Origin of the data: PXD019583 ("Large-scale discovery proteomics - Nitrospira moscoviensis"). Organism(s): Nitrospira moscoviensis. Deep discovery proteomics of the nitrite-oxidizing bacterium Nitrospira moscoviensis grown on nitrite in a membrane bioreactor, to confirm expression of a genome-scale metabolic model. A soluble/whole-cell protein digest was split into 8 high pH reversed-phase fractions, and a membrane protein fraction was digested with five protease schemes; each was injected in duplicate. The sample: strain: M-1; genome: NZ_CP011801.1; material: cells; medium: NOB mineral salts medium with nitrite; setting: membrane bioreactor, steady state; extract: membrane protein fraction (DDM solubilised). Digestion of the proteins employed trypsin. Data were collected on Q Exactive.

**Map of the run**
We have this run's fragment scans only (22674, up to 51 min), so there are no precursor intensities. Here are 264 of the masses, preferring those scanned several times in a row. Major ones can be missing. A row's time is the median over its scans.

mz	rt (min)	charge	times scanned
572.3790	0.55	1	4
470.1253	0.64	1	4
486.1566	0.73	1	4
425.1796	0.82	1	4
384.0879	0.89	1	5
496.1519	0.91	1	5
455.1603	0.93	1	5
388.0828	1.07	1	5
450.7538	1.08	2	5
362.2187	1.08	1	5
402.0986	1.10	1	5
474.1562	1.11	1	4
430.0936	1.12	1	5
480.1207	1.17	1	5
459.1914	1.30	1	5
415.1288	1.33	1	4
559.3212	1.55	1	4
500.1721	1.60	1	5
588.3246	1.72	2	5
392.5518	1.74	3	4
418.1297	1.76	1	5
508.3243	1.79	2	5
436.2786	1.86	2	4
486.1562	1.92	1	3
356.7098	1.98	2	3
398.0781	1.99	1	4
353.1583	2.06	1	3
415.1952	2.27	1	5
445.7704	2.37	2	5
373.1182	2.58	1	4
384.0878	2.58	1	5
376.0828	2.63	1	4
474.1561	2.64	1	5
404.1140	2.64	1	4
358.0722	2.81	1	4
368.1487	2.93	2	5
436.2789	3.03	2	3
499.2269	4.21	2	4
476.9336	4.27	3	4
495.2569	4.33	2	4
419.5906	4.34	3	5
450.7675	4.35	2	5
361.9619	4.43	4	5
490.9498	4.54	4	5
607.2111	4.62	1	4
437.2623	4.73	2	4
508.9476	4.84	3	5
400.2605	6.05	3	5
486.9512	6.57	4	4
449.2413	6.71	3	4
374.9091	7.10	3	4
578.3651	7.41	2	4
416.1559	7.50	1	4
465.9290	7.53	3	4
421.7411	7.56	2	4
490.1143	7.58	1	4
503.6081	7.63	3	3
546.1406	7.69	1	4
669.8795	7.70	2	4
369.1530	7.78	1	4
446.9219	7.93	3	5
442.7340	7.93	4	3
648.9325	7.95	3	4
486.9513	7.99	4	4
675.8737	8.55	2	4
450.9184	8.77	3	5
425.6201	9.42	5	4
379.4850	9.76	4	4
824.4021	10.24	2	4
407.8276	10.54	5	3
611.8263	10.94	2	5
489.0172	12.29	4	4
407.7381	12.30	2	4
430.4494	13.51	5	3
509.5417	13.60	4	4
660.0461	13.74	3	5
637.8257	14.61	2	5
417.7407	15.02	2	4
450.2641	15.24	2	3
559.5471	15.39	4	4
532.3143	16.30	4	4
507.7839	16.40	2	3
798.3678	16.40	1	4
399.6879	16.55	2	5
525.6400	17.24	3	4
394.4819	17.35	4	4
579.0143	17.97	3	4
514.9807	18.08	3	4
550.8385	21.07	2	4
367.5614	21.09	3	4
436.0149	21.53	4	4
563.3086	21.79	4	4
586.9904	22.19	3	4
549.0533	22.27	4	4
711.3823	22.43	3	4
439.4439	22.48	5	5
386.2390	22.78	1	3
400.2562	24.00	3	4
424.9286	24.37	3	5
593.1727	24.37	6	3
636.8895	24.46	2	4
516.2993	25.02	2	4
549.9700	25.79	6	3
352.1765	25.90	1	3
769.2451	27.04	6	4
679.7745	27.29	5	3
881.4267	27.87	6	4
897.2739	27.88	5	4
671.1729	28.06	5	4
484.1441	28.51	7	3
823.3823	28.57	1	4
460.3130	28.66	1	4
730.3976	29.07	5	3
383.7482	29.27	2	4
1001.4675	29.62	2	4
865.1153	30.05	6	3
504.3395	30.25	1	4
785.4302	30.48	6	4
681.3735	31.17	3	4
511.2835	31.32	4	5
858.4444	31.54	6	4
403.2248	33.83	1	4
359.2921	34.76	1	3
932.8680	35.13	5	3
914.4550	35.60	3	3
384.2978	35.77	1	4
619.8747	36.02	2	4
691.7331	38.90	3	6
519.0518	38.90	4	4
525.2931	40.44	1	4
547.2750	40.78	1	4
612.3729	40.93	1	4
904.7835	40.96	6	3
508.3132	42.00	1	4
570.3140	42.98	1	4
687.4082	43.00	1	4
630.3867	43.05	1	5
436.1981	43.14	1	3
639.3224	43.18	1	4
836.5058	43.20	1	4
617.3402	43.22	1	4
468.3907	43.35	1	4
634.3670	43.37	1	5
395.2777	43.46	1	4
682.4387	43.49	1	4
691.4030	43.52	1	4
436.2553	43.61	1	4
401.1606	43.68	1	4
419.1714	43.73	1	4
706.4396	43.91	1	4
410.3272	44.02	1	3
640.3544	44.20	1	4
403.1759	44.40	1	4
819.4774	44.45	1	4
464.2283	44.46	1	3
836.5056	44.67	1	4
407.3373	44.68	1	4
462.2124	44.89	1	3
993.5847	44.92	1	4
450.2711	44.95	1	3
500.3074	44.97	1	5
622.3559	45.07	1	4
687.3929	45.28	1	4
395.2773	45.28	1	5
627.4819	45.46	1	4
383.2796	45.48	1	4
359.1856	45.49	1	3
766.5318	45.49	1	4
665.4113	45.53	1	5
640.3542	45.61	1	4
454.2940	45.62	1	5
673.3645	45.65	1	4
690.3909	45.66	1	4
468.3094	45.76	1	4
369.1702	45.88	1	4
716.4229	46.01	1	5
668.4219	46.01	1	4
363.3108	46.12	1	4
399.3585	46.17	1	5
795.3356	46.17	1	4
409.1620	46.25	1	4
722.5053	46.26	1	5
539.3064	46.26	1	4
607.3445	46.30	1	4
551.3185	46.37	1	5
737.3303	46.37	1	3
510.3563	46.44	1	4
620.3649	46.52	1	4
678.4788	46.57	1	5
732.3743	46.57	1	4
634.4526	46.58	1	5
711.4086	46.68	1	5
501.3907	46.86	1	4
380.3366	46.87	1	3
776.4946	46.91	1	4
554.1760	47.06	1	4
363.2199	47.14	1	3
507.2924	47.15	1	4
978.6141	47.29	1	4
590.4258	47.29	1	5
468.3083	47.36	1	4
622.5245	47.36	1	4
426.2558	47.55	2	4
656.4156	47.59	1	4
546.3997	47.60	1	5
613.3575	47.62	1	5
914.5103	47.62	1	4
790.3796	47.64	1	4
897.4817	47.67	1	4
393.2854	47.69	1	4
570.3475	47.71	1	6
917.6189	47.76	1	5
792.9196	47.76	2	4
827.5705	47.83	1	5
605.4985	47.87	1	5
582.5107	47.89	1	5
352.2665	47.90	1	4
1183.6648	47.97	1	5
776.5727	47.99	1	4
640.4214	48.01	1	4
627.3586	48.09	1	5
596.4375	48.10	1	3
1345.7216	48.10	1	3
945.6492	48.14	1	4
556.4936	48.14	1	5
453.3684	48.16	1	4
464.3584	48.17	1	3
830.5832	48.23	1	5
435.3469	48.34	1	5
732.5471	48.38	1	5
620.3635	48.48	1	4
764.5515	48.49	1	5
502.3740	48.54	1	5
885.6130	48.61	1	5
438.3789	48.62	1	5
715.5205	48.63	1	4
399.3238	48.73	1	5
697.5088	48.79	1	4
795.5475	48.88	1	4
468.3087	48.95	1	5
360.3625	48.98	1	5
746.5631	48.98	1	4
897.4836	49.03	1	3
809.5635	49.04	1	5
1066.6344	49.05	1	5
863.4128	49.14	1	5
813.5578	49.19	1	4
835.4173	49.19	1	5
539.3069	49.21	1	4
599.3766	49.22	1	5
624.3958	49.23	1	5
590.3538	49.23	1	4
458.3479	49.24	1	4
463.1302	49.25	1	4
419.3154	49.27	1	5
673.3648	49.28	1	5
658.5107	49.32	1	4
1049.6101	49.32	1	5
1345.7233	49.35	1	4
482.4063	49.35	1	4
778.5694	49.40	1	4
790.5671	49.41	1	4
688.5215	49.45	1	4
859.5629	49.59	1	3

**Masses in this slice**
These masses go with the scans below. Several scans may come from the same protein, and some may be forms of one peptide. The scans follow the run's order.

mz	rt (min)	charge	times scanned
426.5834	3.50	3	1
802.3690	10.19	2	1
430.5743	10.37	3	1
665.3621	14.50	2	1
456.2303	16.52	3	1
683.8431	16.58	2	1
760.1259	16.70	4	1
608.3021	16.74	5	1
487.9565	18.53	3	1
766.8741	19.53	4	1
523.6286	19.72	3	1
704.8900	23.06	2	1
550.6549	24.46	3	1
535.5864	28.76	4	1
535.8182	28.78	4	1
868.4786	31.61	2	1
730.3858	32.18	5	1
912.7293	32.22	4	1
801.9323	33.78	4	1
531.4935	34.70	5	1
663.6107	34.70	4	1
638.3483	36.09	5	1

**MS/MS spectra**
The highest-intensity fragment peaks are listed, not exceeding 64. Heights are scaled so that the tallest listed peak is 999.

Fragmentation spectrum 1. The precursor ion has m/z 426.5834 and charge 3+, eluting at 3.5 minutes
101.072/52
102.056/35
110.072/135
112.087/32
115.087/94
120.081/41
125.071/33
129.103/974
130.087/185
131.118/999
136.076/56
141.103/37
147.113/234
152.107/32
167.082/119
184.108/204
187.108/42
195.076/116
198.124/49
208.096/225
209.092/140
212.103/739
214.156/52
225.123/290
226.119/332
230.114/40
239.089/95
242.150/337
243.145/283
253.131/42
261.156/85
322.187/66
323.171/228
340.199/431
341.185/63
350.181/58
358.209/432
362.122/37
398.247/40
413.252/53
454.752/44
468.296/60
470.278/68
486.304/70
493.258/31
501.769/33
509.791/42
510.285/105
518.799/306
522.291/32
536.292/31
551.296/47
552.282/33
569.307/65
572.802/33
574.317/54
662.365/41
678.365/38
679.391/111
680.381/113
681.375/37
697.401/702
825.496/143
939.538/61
Labelled peaks: 147.11: y1 +K; 261.16: y2 +N; 358.21: y3 +P; 486.30: y4 +K; 697.40: y6 +PN; 825.50: y7 +K; 413.25: y7++; 939.54: y8 +N; 470.28: y8++; 518.80: y9++ +P; 242.15: b2 +LQ; 129.10: y1-H2O; 130.09: y1-NH3; 243.15: y2-H2O; 340.20: y3-H2O; 341.19: y3-NH3; 468.30: y4-H2O; 680.38: y6-NH3; 510.29: y9-NH3++; 574.32: y10-NH3++; 225.12: b2-NH3; 214.16: a2; 551.30: PNKPN internal; 679.39: PNKPNK internal; 101.07: immonium Q
Peptide call: LQPNKPNKPNK (confidence 0.99)

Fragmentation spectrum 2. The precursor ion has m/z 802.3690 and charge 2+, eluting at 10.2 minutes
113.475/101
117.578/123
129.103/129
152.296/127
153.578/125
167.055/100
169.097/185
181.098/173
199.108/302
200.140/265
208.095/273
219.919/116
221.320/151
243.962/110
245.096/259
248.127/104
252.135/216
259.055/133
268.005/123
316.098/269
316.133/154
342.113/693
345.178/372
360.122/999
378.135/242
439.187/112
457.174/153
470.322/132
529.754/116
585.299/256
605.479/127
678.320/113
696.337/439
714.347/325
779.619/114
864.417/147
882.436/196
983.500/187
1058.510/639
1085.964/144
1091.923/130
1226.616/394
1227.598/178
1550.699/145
Labelled peaks: 248.13: y3 +TAG; 345.18: y4 +P; 1058.51: y12; 529.75: y12++; 1226.62: y14 +PA; 378.14: b3 +ETM(ox); 585.30: y6-NH3; 678.32: y15-H2O++; 360.12: b3-H2O; 457.17: b4-H2O; 316.13: M(ox)PA internal
Peptide call: ETM(ox)PAPSGSGAKEPTAG (confidence 0.90)

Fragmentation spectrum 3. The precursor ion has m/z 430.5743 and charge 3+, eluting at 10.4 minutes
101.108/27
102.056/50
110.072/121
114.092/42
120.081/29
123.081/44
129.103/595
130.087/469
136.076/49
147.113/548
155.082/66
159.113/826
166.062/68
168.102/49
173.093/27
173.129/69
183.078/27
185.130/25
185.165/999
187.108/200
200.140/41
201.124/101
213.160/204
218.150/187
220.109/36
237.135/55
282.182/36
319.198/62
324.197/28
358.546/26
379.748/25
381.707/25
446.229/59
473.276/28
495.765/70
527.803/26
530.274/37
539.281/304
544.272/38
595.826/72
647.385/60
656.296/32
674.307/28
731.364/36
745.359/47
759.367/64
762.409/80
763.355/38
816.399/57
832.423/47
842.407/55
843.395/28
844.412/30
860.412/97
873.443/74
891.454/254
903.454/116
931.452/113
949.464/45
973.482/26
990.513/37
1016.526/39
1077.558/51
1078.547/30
Labelled peaks: 147.11: y1 +K; 218.15: y2 +A; 319.20: y3 +T; 647.39: y6 +RTA; 324.20: y6++; 762.41: y7 +D; 381.71: y7++; 891.45: y8 +E; 446.23: y8++; 495.77: y9++ +V; 1077.56: y10 +S; 539.28: y10++; 595.83: y11++ +L; 213.16: b2 +VL; 129.10: y1-H2O; 130.09: y1-NH3; 200.14: y2-H2O; 201.12: y2-NH3; 187.11: y4-NH3++; 473.28: y5-H2O; 873.44: y8-H2O; 530.27: y10-H2O++; 282.18: b3-H2O; 185.17: a2; 155.08: TA-H2O internal; 173.09: TA internal; 101.11: immonium K; 102.06: immonium E
Peptide call: VLSVEDRTATAK (confidence 0.99)

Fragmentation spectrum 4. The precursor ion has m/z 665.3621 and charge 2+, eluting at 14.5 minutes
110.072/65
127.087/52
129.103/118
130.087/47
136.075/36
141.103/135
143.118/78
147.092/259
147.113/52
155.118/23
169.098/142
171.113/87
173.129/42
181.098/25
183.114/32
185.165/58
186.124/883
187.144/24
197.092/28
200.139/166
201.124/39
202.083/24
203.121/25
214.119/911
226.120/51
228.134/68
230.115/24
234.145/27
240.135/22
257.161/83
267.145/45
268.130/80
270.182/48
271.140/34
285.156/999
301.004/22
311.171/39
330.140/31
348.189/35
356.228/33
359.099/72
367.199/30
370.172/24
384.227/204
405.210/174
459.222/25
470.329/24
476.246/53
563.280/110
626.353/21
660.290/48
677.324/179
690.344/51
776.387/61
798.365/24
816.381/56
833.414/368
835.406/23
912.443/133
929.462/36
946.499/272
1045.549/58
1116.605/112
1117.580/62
Labelled peaks: 147.11: y1 +K; 234.15: y2 +S; 348.19: y3 +N; 405.21: y4 +G; 476.25: y5 +A; 563.28: y6 +S; 677.32: y7 +N; 776.39: y8 +V; 833.41: y9 +G; 946.50: y10 +I; 1116.61: y12 +AV; 214.12: b2 +NV; 285.16: b3 +A; 384.23: b4 +V; 129.10: y1-H2O; 130.09: y1-NH3; 459.22: y5-NH3; 660.29: y7-NH3; 816.38: y9-NH3; 197.09: b2-NH3; 267.15: b3-H2O; 268.13: b3-NH3; 367.20: b4-NH3; 186.12: a2; 257.16: a3; 356.23: a4; 143.12: VA-CO internal; 171.11: VA internal; 202.08: NS internal; 270.18: VAV internal; 271.14: GVN internal; 330.14: NSAG internal
Peptide call: NVAVIGVNSAGNSK (confidence 0.99)

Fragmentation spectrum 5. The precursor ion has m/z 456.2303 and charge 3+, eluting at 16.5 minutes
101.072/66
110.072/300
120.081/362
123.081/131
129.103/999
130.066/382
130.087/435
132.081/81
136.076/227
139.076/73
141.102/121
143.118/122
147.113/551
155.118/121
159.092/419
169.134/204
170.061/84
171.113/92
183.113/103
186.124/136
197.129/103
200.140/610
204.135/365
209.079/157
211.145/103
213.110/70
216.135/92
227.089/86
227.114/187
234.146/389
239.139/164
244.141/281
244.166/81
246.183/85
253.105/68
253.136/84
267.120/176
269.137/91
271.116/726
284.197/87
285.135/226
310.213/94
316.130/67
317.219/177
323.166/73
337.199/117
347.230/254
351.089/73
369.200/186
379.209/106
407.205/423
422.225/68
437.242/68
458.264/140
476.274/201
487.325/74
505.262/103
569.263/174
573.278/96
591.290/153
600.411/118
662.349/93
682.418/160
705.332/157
Labelled peaks: 147.11: y1 +K; 234.15: y2 +S; 347.23: y3 +L; 476.27: y4 +E; 662.35: y5 +W; 244.14: b2 +SR; 407.21: b3 +Y; 591.29: b5 +PS; 705.33: b6 +N; 129.10: y1-H2O; 130.09: y1-NH3; 216.14: y2-H2O; 458.26: y4-H2O; 323.17: y5-NH3++; 227.11: b2-NH3; 573.28: b5-H2O; 379.21: a3; 136.08: immonium Y; 159.09: immonium W
Peptide call: SRYPSNWELSK (confidence 0.99)
Probable second peptide in the scan: HRAGM(ox)PVLGILGK/3 at m/z 455.60, with 204.14: y2; 317.22: y3; 422.23: b4; 487.33: y5; 569.26: b5; 600.41: y6

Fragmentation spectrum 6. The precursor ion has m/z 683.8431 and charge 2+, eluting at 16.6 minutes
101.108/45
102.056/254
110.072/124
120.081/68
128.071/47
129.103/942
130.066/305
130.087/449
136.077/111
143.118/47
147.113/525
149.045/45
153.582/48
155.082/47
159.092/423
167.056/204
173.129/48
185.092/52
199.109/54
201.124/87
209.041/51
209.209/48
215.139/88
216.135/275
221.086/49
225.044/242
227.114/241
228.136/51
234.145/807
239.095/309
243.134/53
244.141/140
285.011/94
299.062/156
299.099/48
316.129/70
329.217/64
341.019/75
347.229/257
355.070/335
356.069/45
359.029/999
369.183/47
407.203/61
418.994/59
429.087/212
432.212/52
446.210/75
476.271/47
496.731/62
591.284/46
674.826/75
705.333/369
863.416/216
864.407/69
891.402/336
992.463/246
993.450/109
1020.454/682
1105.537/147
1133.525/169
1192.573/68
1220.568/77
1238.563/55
The same neutral mass as scan 5, in a different charge state and at about the same time. Recurring here: scan 5's b2, b3, b5, b6, y1, y2, y3 and y4.
Labelled peaks: 147.11: y1 +K; 234.15: y2 +S; 347.23: y3 +L; 476.27: y4 +E; 863.42: y7 +SNW; 432.21: y7++; 244.14: b2 +SR; 407.20: b3 +Y; 591.28: b5 +PS; 705.33: b6 +N; 891.40: b7 +W; 446.21: b7++; 1020.45: b8 +E; 1133.53: b9 +L; 1220.57: b10 +S; 129.10: y1-H2O; 130.09: y1-NH3; 216.14: y2-H2O; 329.22: y3-H2O; 1105.54: y9-H2O; 227.11: b2-NH3; 992.46: a8; 1192.57: a10; 674.83: prec-H2O++; 173.13: LS-CO internal; 185.09: PS internal; 201.12: LS internal; 215.14: EL-CO internal; 243.13: EL internal; 316.13: WE internal; 101.11: immonium K; 102.06: immonium E; 136.08: immonium Y; 159.09: immonium W
Peptide call: SRYPSNWELSK (confidence 0.99)

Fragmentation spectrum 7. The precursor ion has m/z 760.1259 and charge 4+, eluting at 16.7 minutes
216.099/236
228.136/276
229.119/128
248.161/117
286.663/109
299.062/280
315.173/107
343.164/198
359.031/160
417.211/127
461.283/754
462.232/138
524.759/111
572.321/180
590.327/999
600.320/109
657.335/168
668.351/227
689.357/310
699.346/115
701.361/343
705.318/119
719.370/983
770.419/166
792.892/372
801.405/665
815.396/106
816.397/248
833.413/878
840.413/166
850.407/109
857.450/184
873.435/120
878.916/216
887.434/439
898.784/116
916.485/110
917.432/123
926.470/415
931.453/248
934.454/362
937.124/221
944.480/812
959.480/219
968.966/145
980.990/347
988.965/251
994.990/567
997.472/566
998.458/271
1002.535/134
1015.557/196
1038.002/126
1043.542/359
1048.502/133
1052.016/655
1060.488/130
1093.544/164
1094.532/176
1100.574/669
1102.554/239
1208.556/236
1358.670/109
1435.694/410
Labelled peaks: 248.16: y2 +TK; 461.28: y4 +GR; 590.33: y5 +E; 719.37: y6 +E; 833.41: y7 +N; 417.21: y7++; 934.45: y8 +T; 1048.50: y9 +N; 524.76: y9++; 1358.67: y13; 801.41: y15++ +SR; 887.43: y17++ +GD; 968.97: y18++ +Y; 997.47: y19++ +G; 898.78: y26+++; 937.12: y27+++ +D; 228.14: b3 +GGI; 343.16: b4 +D; 657.34: b7 +SAR; 770.42: b8 +L; 857.45: b9 +S; 944.48: b10 +S; 1043.54: b11 +V; 1100.57: b12 +G; 1435.69: b15 +YGD; 959.48: b20++; 994.99: b21++ +A; 1052.02: b22++ +N; 1102.55: b23++ +T; 816.40: b25+++ +NE; 572.32: y5-H2O; 286.66: y5-H2O++; 701.36: y6-H2O; 815.40: y7-H2O; 917.43: y8-NH3; 792.89: y15-NH3++; 850.41: y16-NH3++; 878.92: y17-NH3++; 988.97: y19-NH3++; 1038.00: y20-H2O++; 840.41: b9-NH3; 926.47: b10-H2O; 1093.54: b23-H2O++; 916.49: a10; 1015.56: a11; 216.10: NT internal; 229.12: ID internal
Peptide call: GGIDSARLSSVGYGDSRPAAANTNEEGRTK at M+1 (confidence 0.99)

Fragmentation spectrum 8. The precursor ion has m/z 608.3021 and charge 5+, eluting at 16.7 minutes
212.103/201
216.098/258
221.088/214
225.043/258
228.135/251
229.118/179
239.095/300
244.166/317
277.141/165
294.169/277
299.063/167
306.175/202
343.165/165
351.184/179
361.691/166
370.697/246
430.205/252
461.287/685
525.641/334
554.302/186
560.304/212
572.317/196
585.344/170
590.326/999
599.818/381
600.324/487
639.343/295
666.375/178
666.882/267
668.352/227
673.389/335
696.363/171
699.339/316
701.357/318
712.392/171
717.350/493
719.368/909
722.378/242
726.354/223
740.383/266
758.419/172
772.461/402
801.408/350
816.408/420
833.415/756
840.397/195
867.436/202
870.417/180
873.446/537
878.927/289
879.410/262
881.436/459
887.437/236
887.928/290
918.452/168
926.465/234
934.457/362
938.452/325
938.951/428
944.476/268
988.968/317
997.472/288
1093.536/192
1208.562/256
Labelled peaks: 461.29: y4; 590.33: y5 +E; 719.37: y6 +E; 833.42: y7 +N; 934.46: y8 +T; 801.41: y15++; 887.44: y17++ +GD; 997.47: y19++ +GY; 228.14: b3 +GGI; 343.17: b4 +D; 944.48: b10; 572.32: y5-H2O; 701.36: y6-H2O; 351.18: y6-H2O++; 878.93: y17-NH3++; 988.97: y19-NH3++; 926.47: b10-H2O; 1093.54: b23-H2O++; 430.21: DSAR internal
Peptide call: GGIDSARLSSVGYGDSRPAAANTNEEGRTK at M+1 (confidence 0.90)

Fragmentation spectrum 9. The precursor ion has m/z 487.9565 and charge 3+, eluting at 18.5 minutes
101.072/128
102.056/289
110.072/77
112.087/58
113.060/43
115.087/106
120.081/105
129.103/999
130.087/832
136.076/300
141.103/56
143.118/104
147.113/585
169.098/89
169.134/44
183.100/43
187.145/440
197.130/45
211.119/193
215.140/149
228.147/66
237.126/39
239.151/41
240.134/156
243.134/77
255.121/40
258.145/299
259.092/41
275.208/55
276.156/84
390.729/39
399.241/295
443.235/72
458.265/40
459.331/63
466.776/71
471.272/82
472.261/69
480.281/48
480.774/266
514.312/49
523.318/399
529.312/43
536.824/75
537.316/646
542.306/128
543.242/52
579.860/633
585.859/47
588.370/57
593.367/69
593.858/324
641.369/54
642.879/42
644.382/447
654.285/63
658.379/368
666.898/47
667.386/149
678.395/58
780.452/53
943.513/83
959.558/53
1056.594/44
Labelled peaks: 147.11: y1 +K; 276.16: y2 +E; 228.15: b2 +AR; 443.24: b5 +ASG; 542.31: b6 +V; 641.37: b7 +V; 399.24: b8++ +R; 480.77: b9++ +Y; 537.32: b10++ +L; 593.86: b11++ +I; 658.38: b12++ +E; 129.10: y1-H2O; 130.09: y1-NH3; 258.15: y2-H2O; 211.12: b2-NH3; 780.45: b8-NH3; 390.73: b8-NH3++; 943.51: b9-NH3; 472.26: b9-NH3++; 1056.59: b10-NH3; 514.31: a6; 215.14: IE-CO internal; 243.13: IE internal; 102.06: immonium E; 112.09: immonium R-NH3; 136.08: immonium Y
Peptide call: ARASGVVRYLIEK (confidence 0.99)

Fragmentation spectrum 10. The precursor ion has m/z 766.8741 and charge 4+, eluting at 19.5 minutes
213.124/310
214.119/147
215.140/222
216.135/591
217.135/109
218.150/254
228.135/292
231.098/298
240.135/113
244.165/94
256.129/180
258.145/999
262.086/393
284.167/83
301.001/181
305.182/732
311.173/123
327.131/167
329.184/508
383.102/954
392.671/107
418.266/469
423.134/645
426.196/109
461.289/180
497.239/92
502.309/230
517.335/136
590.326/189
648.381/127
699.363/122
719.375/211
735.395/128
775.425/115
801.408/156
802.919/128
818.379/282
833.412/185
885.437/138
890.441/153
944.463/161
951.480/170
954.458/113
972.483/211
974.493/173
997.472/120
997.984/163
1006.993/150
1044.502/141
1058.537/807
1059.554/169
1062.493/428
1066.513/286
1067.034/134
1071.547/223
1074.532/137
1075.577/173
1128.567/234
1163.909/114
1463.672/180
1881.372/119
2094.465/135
Labelled peaks: no ion series assigned
Peptide call: unassigned

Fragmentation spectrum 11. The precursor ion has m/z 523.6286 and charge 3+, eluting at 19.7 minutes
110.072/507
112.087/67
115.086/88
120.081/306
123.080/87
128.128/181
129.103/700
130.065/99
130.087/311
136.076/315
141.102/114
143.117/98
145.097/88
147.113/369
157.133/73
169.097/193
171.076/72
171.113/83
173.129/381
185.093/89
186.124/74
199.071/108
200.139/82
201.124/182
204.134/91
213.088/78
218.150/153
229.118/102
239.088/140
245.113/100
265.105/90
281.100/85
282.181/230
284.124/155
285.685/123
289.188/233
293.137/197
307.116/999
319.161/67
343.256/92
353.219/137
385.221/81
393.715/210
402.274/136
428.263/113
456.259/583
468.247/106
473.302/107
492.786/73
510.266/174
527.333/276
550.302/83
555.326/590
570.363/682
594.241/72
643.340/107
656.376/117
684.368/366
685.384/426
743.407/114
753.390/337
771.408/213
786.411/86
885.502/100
Labelled peaks: 147.11: y1 +K; 218.15: y2 +A; 289.19: y3 +A; 145.10: y3++; 402.27: y4 +L; 473.30: y5 +A; 570.36: y6 +P; 285.69: y6++; 685.38: y7 +D; 885.50: y9 +SI; 385.22: b3 +REV; 456.26: b4 +A; 555.33: b5 +V; 684.37: b6 +E; 771.41: b7 +S; 129.10: y1-H2O; 130.09: y1-NH3; 200.14: y2-H2O; 201.12: y2-NH3; 753.39: b7-H2O; 428.26: a4; 527.33: a5; 656.38: a6; 743.41: a7; 282.18: PAL internal; 284.12: DPA internal; 353.22: PALA internal; 112.09: immonium R-NH3
Peptide call: REVAVESIDPALAAK (confidence 0.99)

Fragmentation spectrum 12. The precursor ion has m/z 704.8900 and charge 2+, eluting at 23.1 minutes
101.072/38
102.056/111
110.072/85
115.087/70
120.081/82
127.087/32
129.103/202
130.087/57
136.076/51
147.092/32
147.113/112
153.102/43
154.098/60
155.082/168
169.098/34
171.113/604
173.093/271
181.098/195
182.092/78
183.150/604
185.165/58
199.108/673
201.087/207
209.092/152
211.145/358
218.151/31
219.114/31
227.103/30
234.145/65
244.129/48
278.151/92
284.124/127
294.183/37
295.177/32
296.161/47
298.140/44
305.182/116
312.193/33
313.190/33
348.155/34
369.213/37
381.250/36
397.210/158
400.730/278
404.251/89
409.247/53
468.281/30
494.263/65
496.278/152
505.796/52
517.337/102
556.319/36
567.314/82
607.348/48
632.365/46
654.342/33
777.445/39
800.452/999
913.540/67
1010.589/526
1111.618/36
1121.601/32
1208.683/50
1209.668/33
Labelled peaks: 147.11: y1 +K; 234.15: y2 +S; 305.18: y3 +A; 404.25: y4 +V; 517.34: y5 +L; 632.37: y6 +D; 800.45: y8 +PA; 400.73: y8++; 913.54: y9 +L; 1010.59: y10 +P; 505.80: y10++; 556.32: y11++ +T; 1208.68: y12 +P; 201.09: b2 +AE; 298.14: b3 +P; 129.10: y1-H2O; 130.09: y1-NH3; 173.09: a2; 278.15: PTP-H2O internal; 284.12: PAD internal; 294.18: TPL-H2O internal; 296.16: PTP internal; 312.19: TPL internal; 397.21: LPAD internal; 409.25: PTPL internal; 494.26: PLPAD internal; 496.28: PADLV internal; 567.31: PADLVA internal; 607.35: PLPADL internal; 102.06: immonium E
Peptide call: AEPTPLPADLVASK (confidence 0.99)

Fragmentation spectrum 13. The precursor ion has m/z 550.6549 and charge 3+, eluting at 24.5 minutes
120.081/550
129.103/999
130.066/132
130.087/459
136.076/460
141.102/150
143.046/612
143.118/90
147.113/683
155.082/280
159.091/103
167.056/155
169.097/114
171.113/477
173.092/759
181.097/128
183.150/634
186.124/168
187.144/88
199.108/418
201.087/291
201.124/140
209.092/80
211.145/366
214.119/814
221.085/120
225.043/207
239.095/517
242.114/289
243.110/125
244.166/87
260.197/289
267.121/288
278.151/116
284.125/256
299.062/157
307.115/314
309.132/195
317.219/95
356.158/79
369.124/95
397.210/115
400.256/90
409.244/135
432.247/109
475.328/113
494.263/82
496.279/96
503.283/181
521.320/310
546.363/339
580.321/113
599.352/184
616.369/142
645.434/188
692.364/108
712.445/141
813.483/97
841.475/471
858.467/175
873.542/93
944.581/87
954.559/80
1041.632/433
Compared with scan 12, this peptide measures about 241.18 Da heavier. Recurring here: that scan's b2 and y1. Moved by the same mass: scan 12's y2 to 475.33 (y4 here), y3 to 546.36 (y5 here), y4 to 645.43 (y6 here), y6 to 873.54 (y8 here), y8 to 1041.63 (y10 here).
Labelled peaks: 147.11: y1 +K; 260.20: y2 +L; 475.33: y4 +SK; 546.36: y5 +A; 645.43: y6 +V; 873.54: y8 +DL; 944.58: y9 +A; 1041.63: y10 +P; 521.32: y10++; 201.09: b2 +AE; 129.10: y1-H2O; 130.09: y1-NH3; 173.09: a2; 284.13: PAD internal; 397.21: LPAD internal; 400.26: ASKL internal; 409.24: PTPL internal; 494.26: PLPAD internal; 496.28: PADLV internal
Peptide call: AEPTPLPADLVASKLK (confidence 0.99)

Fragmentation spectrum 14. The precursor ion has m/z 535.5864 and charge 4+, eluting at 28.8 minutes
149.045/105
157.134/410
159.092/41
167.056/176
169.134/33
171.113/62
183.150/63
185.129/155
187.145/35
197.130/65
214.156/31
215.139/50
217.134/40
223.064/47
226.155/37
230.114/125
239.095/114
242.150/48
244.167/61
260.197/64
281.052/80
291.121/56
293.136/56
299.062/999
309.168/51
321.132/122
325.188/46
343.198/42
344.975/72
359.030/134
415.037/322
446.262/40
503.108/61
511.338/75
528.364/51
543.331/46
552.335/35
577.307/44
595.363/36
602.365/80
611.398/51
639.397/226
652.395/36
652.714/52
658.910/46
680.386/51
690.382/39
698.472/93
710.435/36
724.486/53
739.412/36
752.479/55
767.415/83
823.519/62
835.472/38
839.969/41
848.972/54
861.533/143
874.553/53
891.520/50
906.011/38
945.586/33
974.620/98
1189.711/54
Labelled peaks: 244.17: y2 +PK; 528.36: y4 +RK; 698.47: y6 +GI; 861.53: y7 +Y; 974.62: y8 +L; 602.37: y10++ +TQ; 658.91: y11++ +L; 171.11: b2 +GI; 511.34: b5 +RLA; 639.40: b6 +Q; 752.48: b7 +L; 823.52: b8 +A; 226.16: y2-H2O; 543.33: y9-NH3++; 611.40: a6; 724.49: a7
Peptide call: GIRLAQLALTQLYGIRKPK (confidence 0.99)

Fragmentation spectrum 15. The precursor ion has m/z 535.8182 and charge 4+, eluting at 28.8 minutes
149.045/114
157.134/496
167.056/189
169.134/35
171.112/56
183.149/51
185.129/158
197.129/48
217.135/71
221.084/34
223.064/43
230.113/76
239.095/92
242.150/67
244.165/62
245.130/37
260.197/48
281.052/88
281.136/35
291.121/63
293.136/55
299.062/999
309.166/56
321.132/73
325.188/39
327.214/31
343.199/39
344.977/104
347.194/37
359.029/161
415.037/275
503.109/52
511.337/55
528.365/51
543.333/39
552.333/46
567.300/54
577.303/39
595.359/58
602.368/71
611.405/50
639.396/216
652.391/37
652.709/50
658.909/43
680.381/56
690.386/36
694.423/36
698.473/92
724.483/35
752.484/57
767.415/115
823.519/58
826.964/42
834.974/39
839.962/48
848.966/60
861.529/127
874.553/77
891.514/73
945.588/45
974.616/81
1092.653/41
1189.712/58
Labelled peaks: 260.20: y2 +LK; 874.55: y7; 945.59: y8 +A; 1092.65: y9 +F; 1189.71: y10 +P; 595.36: y10++; 652.71: y18+++; 185.13: b2 +AL; 242.15: b3 +G; 157.13: a2
Peptide call: ALGAPRANLSPFAPRIFTLK (confidence 0.90)
Probable second peptide in the scan: GIRLAQLALTQLYGIRKPK/4 at m/z 535.59, with 171.11: b2; 244.17: y2; 327.21: b3; 511.34: b5; 528.37: y4; 639.40: b6; 698.47: y6; 752.48: b7; 823.52: b8; 861.53: y7; 974.62: y8

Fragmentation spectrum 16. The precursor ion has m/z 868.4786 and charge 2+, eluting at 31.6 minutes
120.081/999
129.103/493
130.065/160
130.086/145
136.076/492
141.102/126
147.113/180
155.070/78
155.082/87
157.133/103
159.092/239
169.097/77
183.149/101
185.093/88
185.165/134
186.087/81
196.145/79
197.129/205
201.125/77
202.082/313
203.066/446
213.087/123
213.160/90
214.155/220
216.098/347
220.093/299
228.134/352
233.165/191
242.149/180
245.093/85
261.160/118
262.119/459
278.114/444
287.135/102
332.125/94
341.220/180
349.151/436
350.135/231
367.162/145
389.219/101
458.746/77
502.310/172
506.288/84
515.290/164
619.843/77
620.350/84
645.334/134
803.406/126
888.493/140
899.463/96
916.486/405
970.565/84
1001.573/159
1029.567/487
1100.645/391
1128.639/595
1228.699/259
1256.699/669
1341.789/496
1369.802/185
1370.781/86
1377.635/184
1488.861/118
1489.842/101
Labelled peaks: 220.09: y2 +NS; 367.16: y3 +F; 216.10: b2 +TN; 287.14: b3 +A; 645.33: b6 +TTR; 803.41: b8 +TG; 916.49: b9 +I; 458.75: b9++; 1029.57: b10 +L; 515.29: b10++; 1128.64: b11 +V; 1256.70: b12 +Q; 202.08: y2-H2O; 203.07: y2-NH3; 349.15: y3-H2O; 350.14: y3-NH3; 899.46: b9-NH3; 506.29: b10-H2O++; 619.84: b12-H2O++; 888.49: a9; 1001.57: a10; 1100.65: a11; 1228.70: a12; 185.17: LV-CO internal; 186.09: NA internal; 213.16: LV internal; 214.16: QI-CO internal; 228.13: VQ internal; 233.17: IF-CO internal; 242.15: QI internal; 261.16: IF internal; 262.12: FN internal; 341.22: LVQ internal; 389.22: QIF internal; 120.08: immonium F; 620.35: b12-H2O++ iso1
Peptide call: TNATTRTGILVQIFNS (confidence 0.90)

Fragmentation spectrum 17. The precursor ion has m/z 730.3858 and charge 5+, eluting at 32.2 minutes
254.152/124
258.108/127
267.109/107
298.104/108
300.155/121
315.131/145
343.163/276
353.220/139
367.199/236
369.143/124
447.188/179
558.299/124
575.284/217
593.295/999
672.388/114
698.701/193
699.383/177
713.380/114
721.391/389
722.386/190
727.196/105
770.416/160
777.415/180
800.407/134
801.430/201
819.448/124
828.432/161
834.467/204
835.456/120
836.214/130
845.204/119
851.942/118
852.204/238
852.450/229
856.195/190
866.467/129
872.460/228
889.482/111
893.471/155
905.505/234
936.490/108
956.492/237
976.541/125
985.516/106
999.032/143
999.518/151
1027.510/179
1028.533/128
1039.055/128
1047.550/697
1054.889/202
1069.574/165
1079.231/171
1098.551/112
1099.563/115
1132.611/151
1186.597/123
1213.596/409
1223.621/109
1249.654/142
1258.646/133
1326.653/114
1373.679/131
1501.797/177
Labelled peaks: 367.20: y3 +GYK; 593.30: y5 +PE; 721.39: y6 +K; 834.47: y7 +I; 905.51: y8 +A; 976.54: y9 +A; 1249.65: y12 +SGE; 999.03: y18++; 1047.55: y19++ +P; 698.70: y19+++; 1054.89: y29+++; 343.16: b3 +VQD; 1027.51: b10; 575.28: y5-H2O; 258.11: DAA internal; 300.16: LGE internal; 315.13: QDA internal; 447.19: PEGY internal
Peptide call: VQDAAGESRINLGELPSLLRYDSGEAAIKPEGYK at M+1 (confidence 0.85); else something unlisted (confidence 0.15)

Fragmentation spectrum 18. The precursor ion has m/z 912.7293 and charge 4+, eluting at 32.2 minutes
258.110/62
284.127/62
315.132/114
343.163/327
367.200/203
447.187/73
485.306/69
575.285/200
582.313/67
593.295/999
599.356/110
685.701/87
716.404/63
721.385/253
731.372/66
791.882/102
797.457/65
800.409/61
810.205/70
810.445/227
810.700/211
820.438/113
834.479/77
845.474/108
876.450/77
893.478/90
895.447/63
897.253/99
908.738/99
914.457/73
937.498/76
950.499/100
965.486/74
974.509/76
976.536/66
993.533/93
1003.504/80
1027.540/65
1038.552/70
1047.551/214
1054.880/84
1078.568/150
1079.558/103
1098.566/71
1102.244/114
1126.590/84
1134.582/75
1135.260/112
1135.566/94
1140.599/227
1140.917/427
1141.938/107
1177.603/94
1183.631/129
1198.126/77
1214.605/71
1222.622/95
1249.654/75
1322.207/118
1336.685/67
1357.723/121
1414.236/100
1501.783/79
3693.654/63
Labelled peaks: 367.20: y3 +GYK; 593.30: y5 +PE; 721.39: y6 +K; 834.48: y7 +I; 976.54: y9 +AA; 1249.65: y12 +SGE; 1047.55: y19++; 1054.88: y29+++; 1078.57: y30+++ +A; 1102.24: y31+++ +A; 1140.60: y32+++ +D; 343.16: b3 +VQD; 575.29: y5-H2O; 1038.55: y19-H2O++; 258.11: DAA internal; 284.13: PEG internal; 315.13: QDA internal; 447.19: PEGY internal
Peptide call: VQDAAGESRINLGELPSLLRYDSGEAAIKPEGYK at M+1 (confidence 0.85); else something unlisted (confidence 0.15)

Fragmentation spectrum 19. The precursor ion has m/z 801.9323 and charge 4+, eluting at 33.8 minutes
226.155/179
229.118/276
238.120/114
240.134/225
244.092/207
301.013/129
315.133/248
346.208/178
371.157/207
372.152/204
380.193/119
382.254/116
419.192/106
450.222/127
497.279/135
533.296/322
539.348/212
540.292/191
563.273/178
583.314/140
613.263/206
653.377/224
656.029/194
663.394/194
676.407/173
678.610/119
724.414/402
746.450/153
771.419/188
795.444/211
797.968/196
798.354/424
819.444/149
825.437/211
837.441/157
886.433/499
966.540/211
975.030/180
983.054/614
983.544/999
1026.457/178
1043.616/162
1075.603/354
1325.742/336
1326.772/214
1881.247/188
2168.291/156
Labelled peaks: 539.35: y4; 676.41: y5 +H; 1075.60: y9; 1325.74: y11 +HI; 797.97: y14++ +GLV; 983.05: y18++; 798.35: b7; 1026.46: b9 +VE; 371.16: PGTD internal
Peptide call: IM(ox)DFGAFVEVLPGTDGLVHISQLAHHRVK at M+2 (confidence 0.90)

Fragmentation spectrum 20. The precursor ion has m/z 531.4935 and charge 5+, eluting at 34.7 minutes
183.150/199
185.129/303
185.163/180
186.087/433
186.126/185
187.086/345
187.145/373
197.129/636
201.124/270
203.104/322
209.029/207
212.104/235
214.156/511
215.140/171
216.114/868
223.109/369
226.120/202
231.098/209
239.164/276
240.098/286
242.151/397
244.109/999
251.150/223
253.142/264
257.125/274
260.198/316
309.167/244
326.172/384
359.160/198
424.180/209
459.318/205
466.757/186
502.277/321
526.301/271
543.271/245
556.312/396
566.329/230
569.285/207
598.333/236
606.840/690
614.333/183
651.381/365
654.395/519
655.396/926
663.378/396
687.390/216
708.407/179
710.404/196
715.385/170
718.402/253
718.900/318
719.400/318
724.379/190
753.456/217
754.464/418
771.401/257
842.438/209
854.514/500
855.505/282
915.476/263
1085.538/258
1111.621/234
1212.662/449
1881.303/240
Labelled peaks: 260.20: y2 +IK; 526.30: y4 +EH; 654.40: y5 +K; 854.51: y7 +TV; 1111.62: y9 +EQ; 556.31: y9++; 1212.66: y10 +T; 606.84: y10++; 663.38: y11++ +I; 244.11: b2 +GW; 1085.54: b10; 543.27: b10++; 718.40: y12-H2O++; 718.90: y12-NH3++; 569.29: b5-H2O; 216.11: a2; 257.13: ANA internal; 359.16: TEQ internal; 655.40: y5 iso1; 719.40: y12-NH3++ iso1
Peptide call: GWTNKEIANALQITEQTVKEHIK at M+2 (confidence 0.90)

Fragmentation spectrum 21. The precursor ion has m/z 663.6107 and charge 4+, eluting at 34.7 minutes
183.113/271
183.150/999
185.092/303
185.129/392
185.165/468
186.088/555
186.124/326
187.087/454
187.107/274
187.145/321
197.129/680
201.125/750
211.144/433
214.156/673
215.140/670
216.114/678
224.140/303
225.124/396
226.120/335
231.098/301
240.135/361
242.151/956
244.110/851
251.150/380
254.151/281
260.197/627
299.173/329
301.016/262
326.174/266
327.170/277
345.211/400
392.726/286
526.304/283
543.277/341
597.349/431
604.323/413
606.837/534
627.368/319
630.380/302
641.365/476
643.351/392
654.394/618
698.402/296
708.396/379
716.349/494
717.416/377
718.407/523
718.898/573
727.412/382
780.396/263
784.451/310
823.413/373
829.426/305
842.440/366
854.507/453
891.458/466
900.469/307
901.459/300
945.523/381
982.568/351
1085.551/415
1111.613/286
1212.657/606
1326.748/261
Labelled peaks: 260.20: y2 +IK; 526.30: y4 +EH; 654.39: y5 +K; 854.51: y7 +TV; 982.57: y8 +Q; 1111.61: y9 +E; 1212.66: y10 +T; 606.84: y10++; 727.41: y12++ +QI; 244.11: b2 +GW; 716.35: b6; 829.43: b7 +I; 900.47: b8 +A; 1085.55: b10 +NA; 543.28: b10++; 718.41: y12-H2O++; 718.90: y12-NH3++; 216.11: a2; 299.17: IAN internal
Peptide call: GWTNKEIANALQITEQTVKEHIK (confidence 0.99)

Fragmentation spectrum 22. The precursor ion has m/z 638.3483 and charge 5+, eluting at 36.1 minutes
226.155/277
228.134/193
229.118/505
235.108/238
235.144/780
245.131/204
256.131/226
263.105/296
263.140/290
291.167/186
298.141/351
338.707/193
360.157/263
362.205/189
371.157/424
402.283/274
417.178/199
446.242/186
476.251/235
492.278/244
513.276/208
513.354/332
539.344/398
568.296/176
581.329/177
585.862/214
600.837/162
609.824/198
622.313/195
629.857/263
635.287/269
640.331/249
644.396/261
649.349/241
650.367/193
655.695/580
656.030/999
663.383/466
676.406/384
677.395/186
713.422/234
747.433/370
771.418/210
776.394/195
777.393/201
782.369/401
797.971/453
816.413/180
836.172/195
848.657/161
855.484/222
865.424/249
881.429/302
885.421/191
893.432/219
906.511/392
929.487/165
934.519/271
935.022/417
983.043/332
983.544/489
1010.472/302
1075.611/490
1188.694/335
Labelled peaks: 402.28: y3 +RVK; 539.34: y4 +H; 676.41: y5 +H; 338.71: y5++; 747.43: y6 +A; 1075.61: y9 +SQL; 1188.69: y10 +I; 663.38: y11++ +H; 797.97: y14++ +GLV; 855.48: y15++ +D; 934.52: y17++ +GT; 983.04: y18++ +P; 655.70: y18+++; 245.13: b2 +IM; 360.16: b3 +D; 635.29: b6 +FGA; 782.37: b7 +F; 881.43: b8 +V; 1010.47: b9 +E; 256.13: PGT internal; 371.16: PGTD internal; 656.03: y18+++ iso1; 935.02: y17++ iso1; 983.54: y18++ iso1
Peptide call: IMDFGAFVEVLPGTDGLVHISQLAHHRVK at M+1 (confidence 0.99)

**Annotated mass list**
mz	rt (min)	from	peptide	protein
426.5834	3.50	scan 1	LQPNKPNKPNK	pdxA
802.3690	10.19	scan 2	ETM(ox)PAPSGSGAKEPTAG	pnp
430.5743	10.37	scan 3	VLSVEDRTATAK	OmpA-like domain-containing protein (A0A0K2G6X2)
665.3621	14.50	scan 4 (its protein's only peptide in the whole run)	NVAVIGVNSAGNSK	Putative Thiol:disulfide interchange protein DsbE (A0A0K2G9X7) (rests on one peptide)
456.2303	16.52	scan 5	SRYPSNWELSK	OmpA-like domain-containing protein (A0A0K2G6X2)
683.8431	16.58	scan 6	SRYPSNWELSK	OmpA-like domain-containing protein (A0A0K2G6X2)
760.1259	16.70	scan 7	GGIDSARLSSVGYGDSRPAAANTNEEGRTK at M+1	OmpA-like domain-containing protein (A0A0K2G6X2)
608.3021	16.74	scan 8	GGIDSARLSSVGYGDSRPAAANTNEEGRTK at M+1	OmpA-like domain-containing protein (A0A0K2G6X2)
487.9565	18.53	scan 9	ARASGVVRYLIEK	OmpA-like domain-containing protein (A0A0K2G6X2)
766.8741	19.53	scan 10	no label	-
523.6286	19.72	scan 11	REVAVESIDPALAAK	pnp
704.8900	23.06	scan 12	AEPTPLPADLVASK	OmpA-like domain-containing protein (A0A0K2G6X2)
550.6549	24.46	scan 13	AEPTPLPADLVASKLK	OmpA-like domain-containing protein (A0A0K2G6X2)
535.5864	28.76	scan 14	GIRLAQLALTQLYGIRKPK	pdxA
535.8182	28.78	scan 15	ALGAPRANLSPFAPRIFTLK	pnp
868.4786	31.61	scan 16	TNATTRTGILVQIFNS	HTH luxR-type domain-containing protein (A0A0K2GFT1)
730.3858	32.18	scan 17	VQDAAGESRINLGELPSLLRYDSGEAAIKPEGYK at M+1	OmpA-like domain-containing protein (A0A0K2G6X2)
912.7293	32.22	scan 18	VQDAAGESRINLGELPSLLRYDSGEAAIKPEGYK at M+1	OmpA-like domain-containing protein (A0A0K2G6X2)
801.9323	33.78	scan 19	IM(ox)DFGAFVEVLPGTDGLVHISQLAHHRVK at M+2	pnp
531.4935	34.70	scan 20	GWTNKEIANALQITEQTVKEHIK at M+2	HTH luxR-type domain-containing protein (A0A0K2GFT1)
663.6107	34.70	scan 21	GWTNKEIANALQITEQTVKEHIK	HTH luxR-type domain-containing protein (A0A0K2GFT1)
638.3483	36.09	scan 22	IMDFGAFVEVLPGTDGLVHISQLAHHRVK at M+1	pnp

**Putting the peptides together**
- Scans 1 and 14: 2 peptides of 4-hydroxythreonine-4-phosphate dehydrogenase (pdxA, A0A0K2G7I5). These scans cover residues 3-13 and 200-218 of its 350 residues.
- Scans 2, 11, 15, 19 and 22: 4 peptides of Polyribonucleotide nucleotidyltransferase (pnp, A0A0K2GJQ2). These scans cover residues 229-243, 538-557, 630-658 and 689-705 of its 705 residues.
- Scans 3, 5, 6, 7, 8, 9, 12, 13, 17 and 18: 7 peptides of OmpA-like domain-containing protein (NITMOv2_0169, A0A0K2G6X2). These scans cover residues 225-236, 279-328 and 363-416 of its 519 residues.
- Scans 16, 20 and 21: 2 peptides of HTH luxR-type domain-containing protein (NITMOv2_3419, A0A0K2GFT1). These scans cover residues 159-181 and 187-202 of its 202 residues.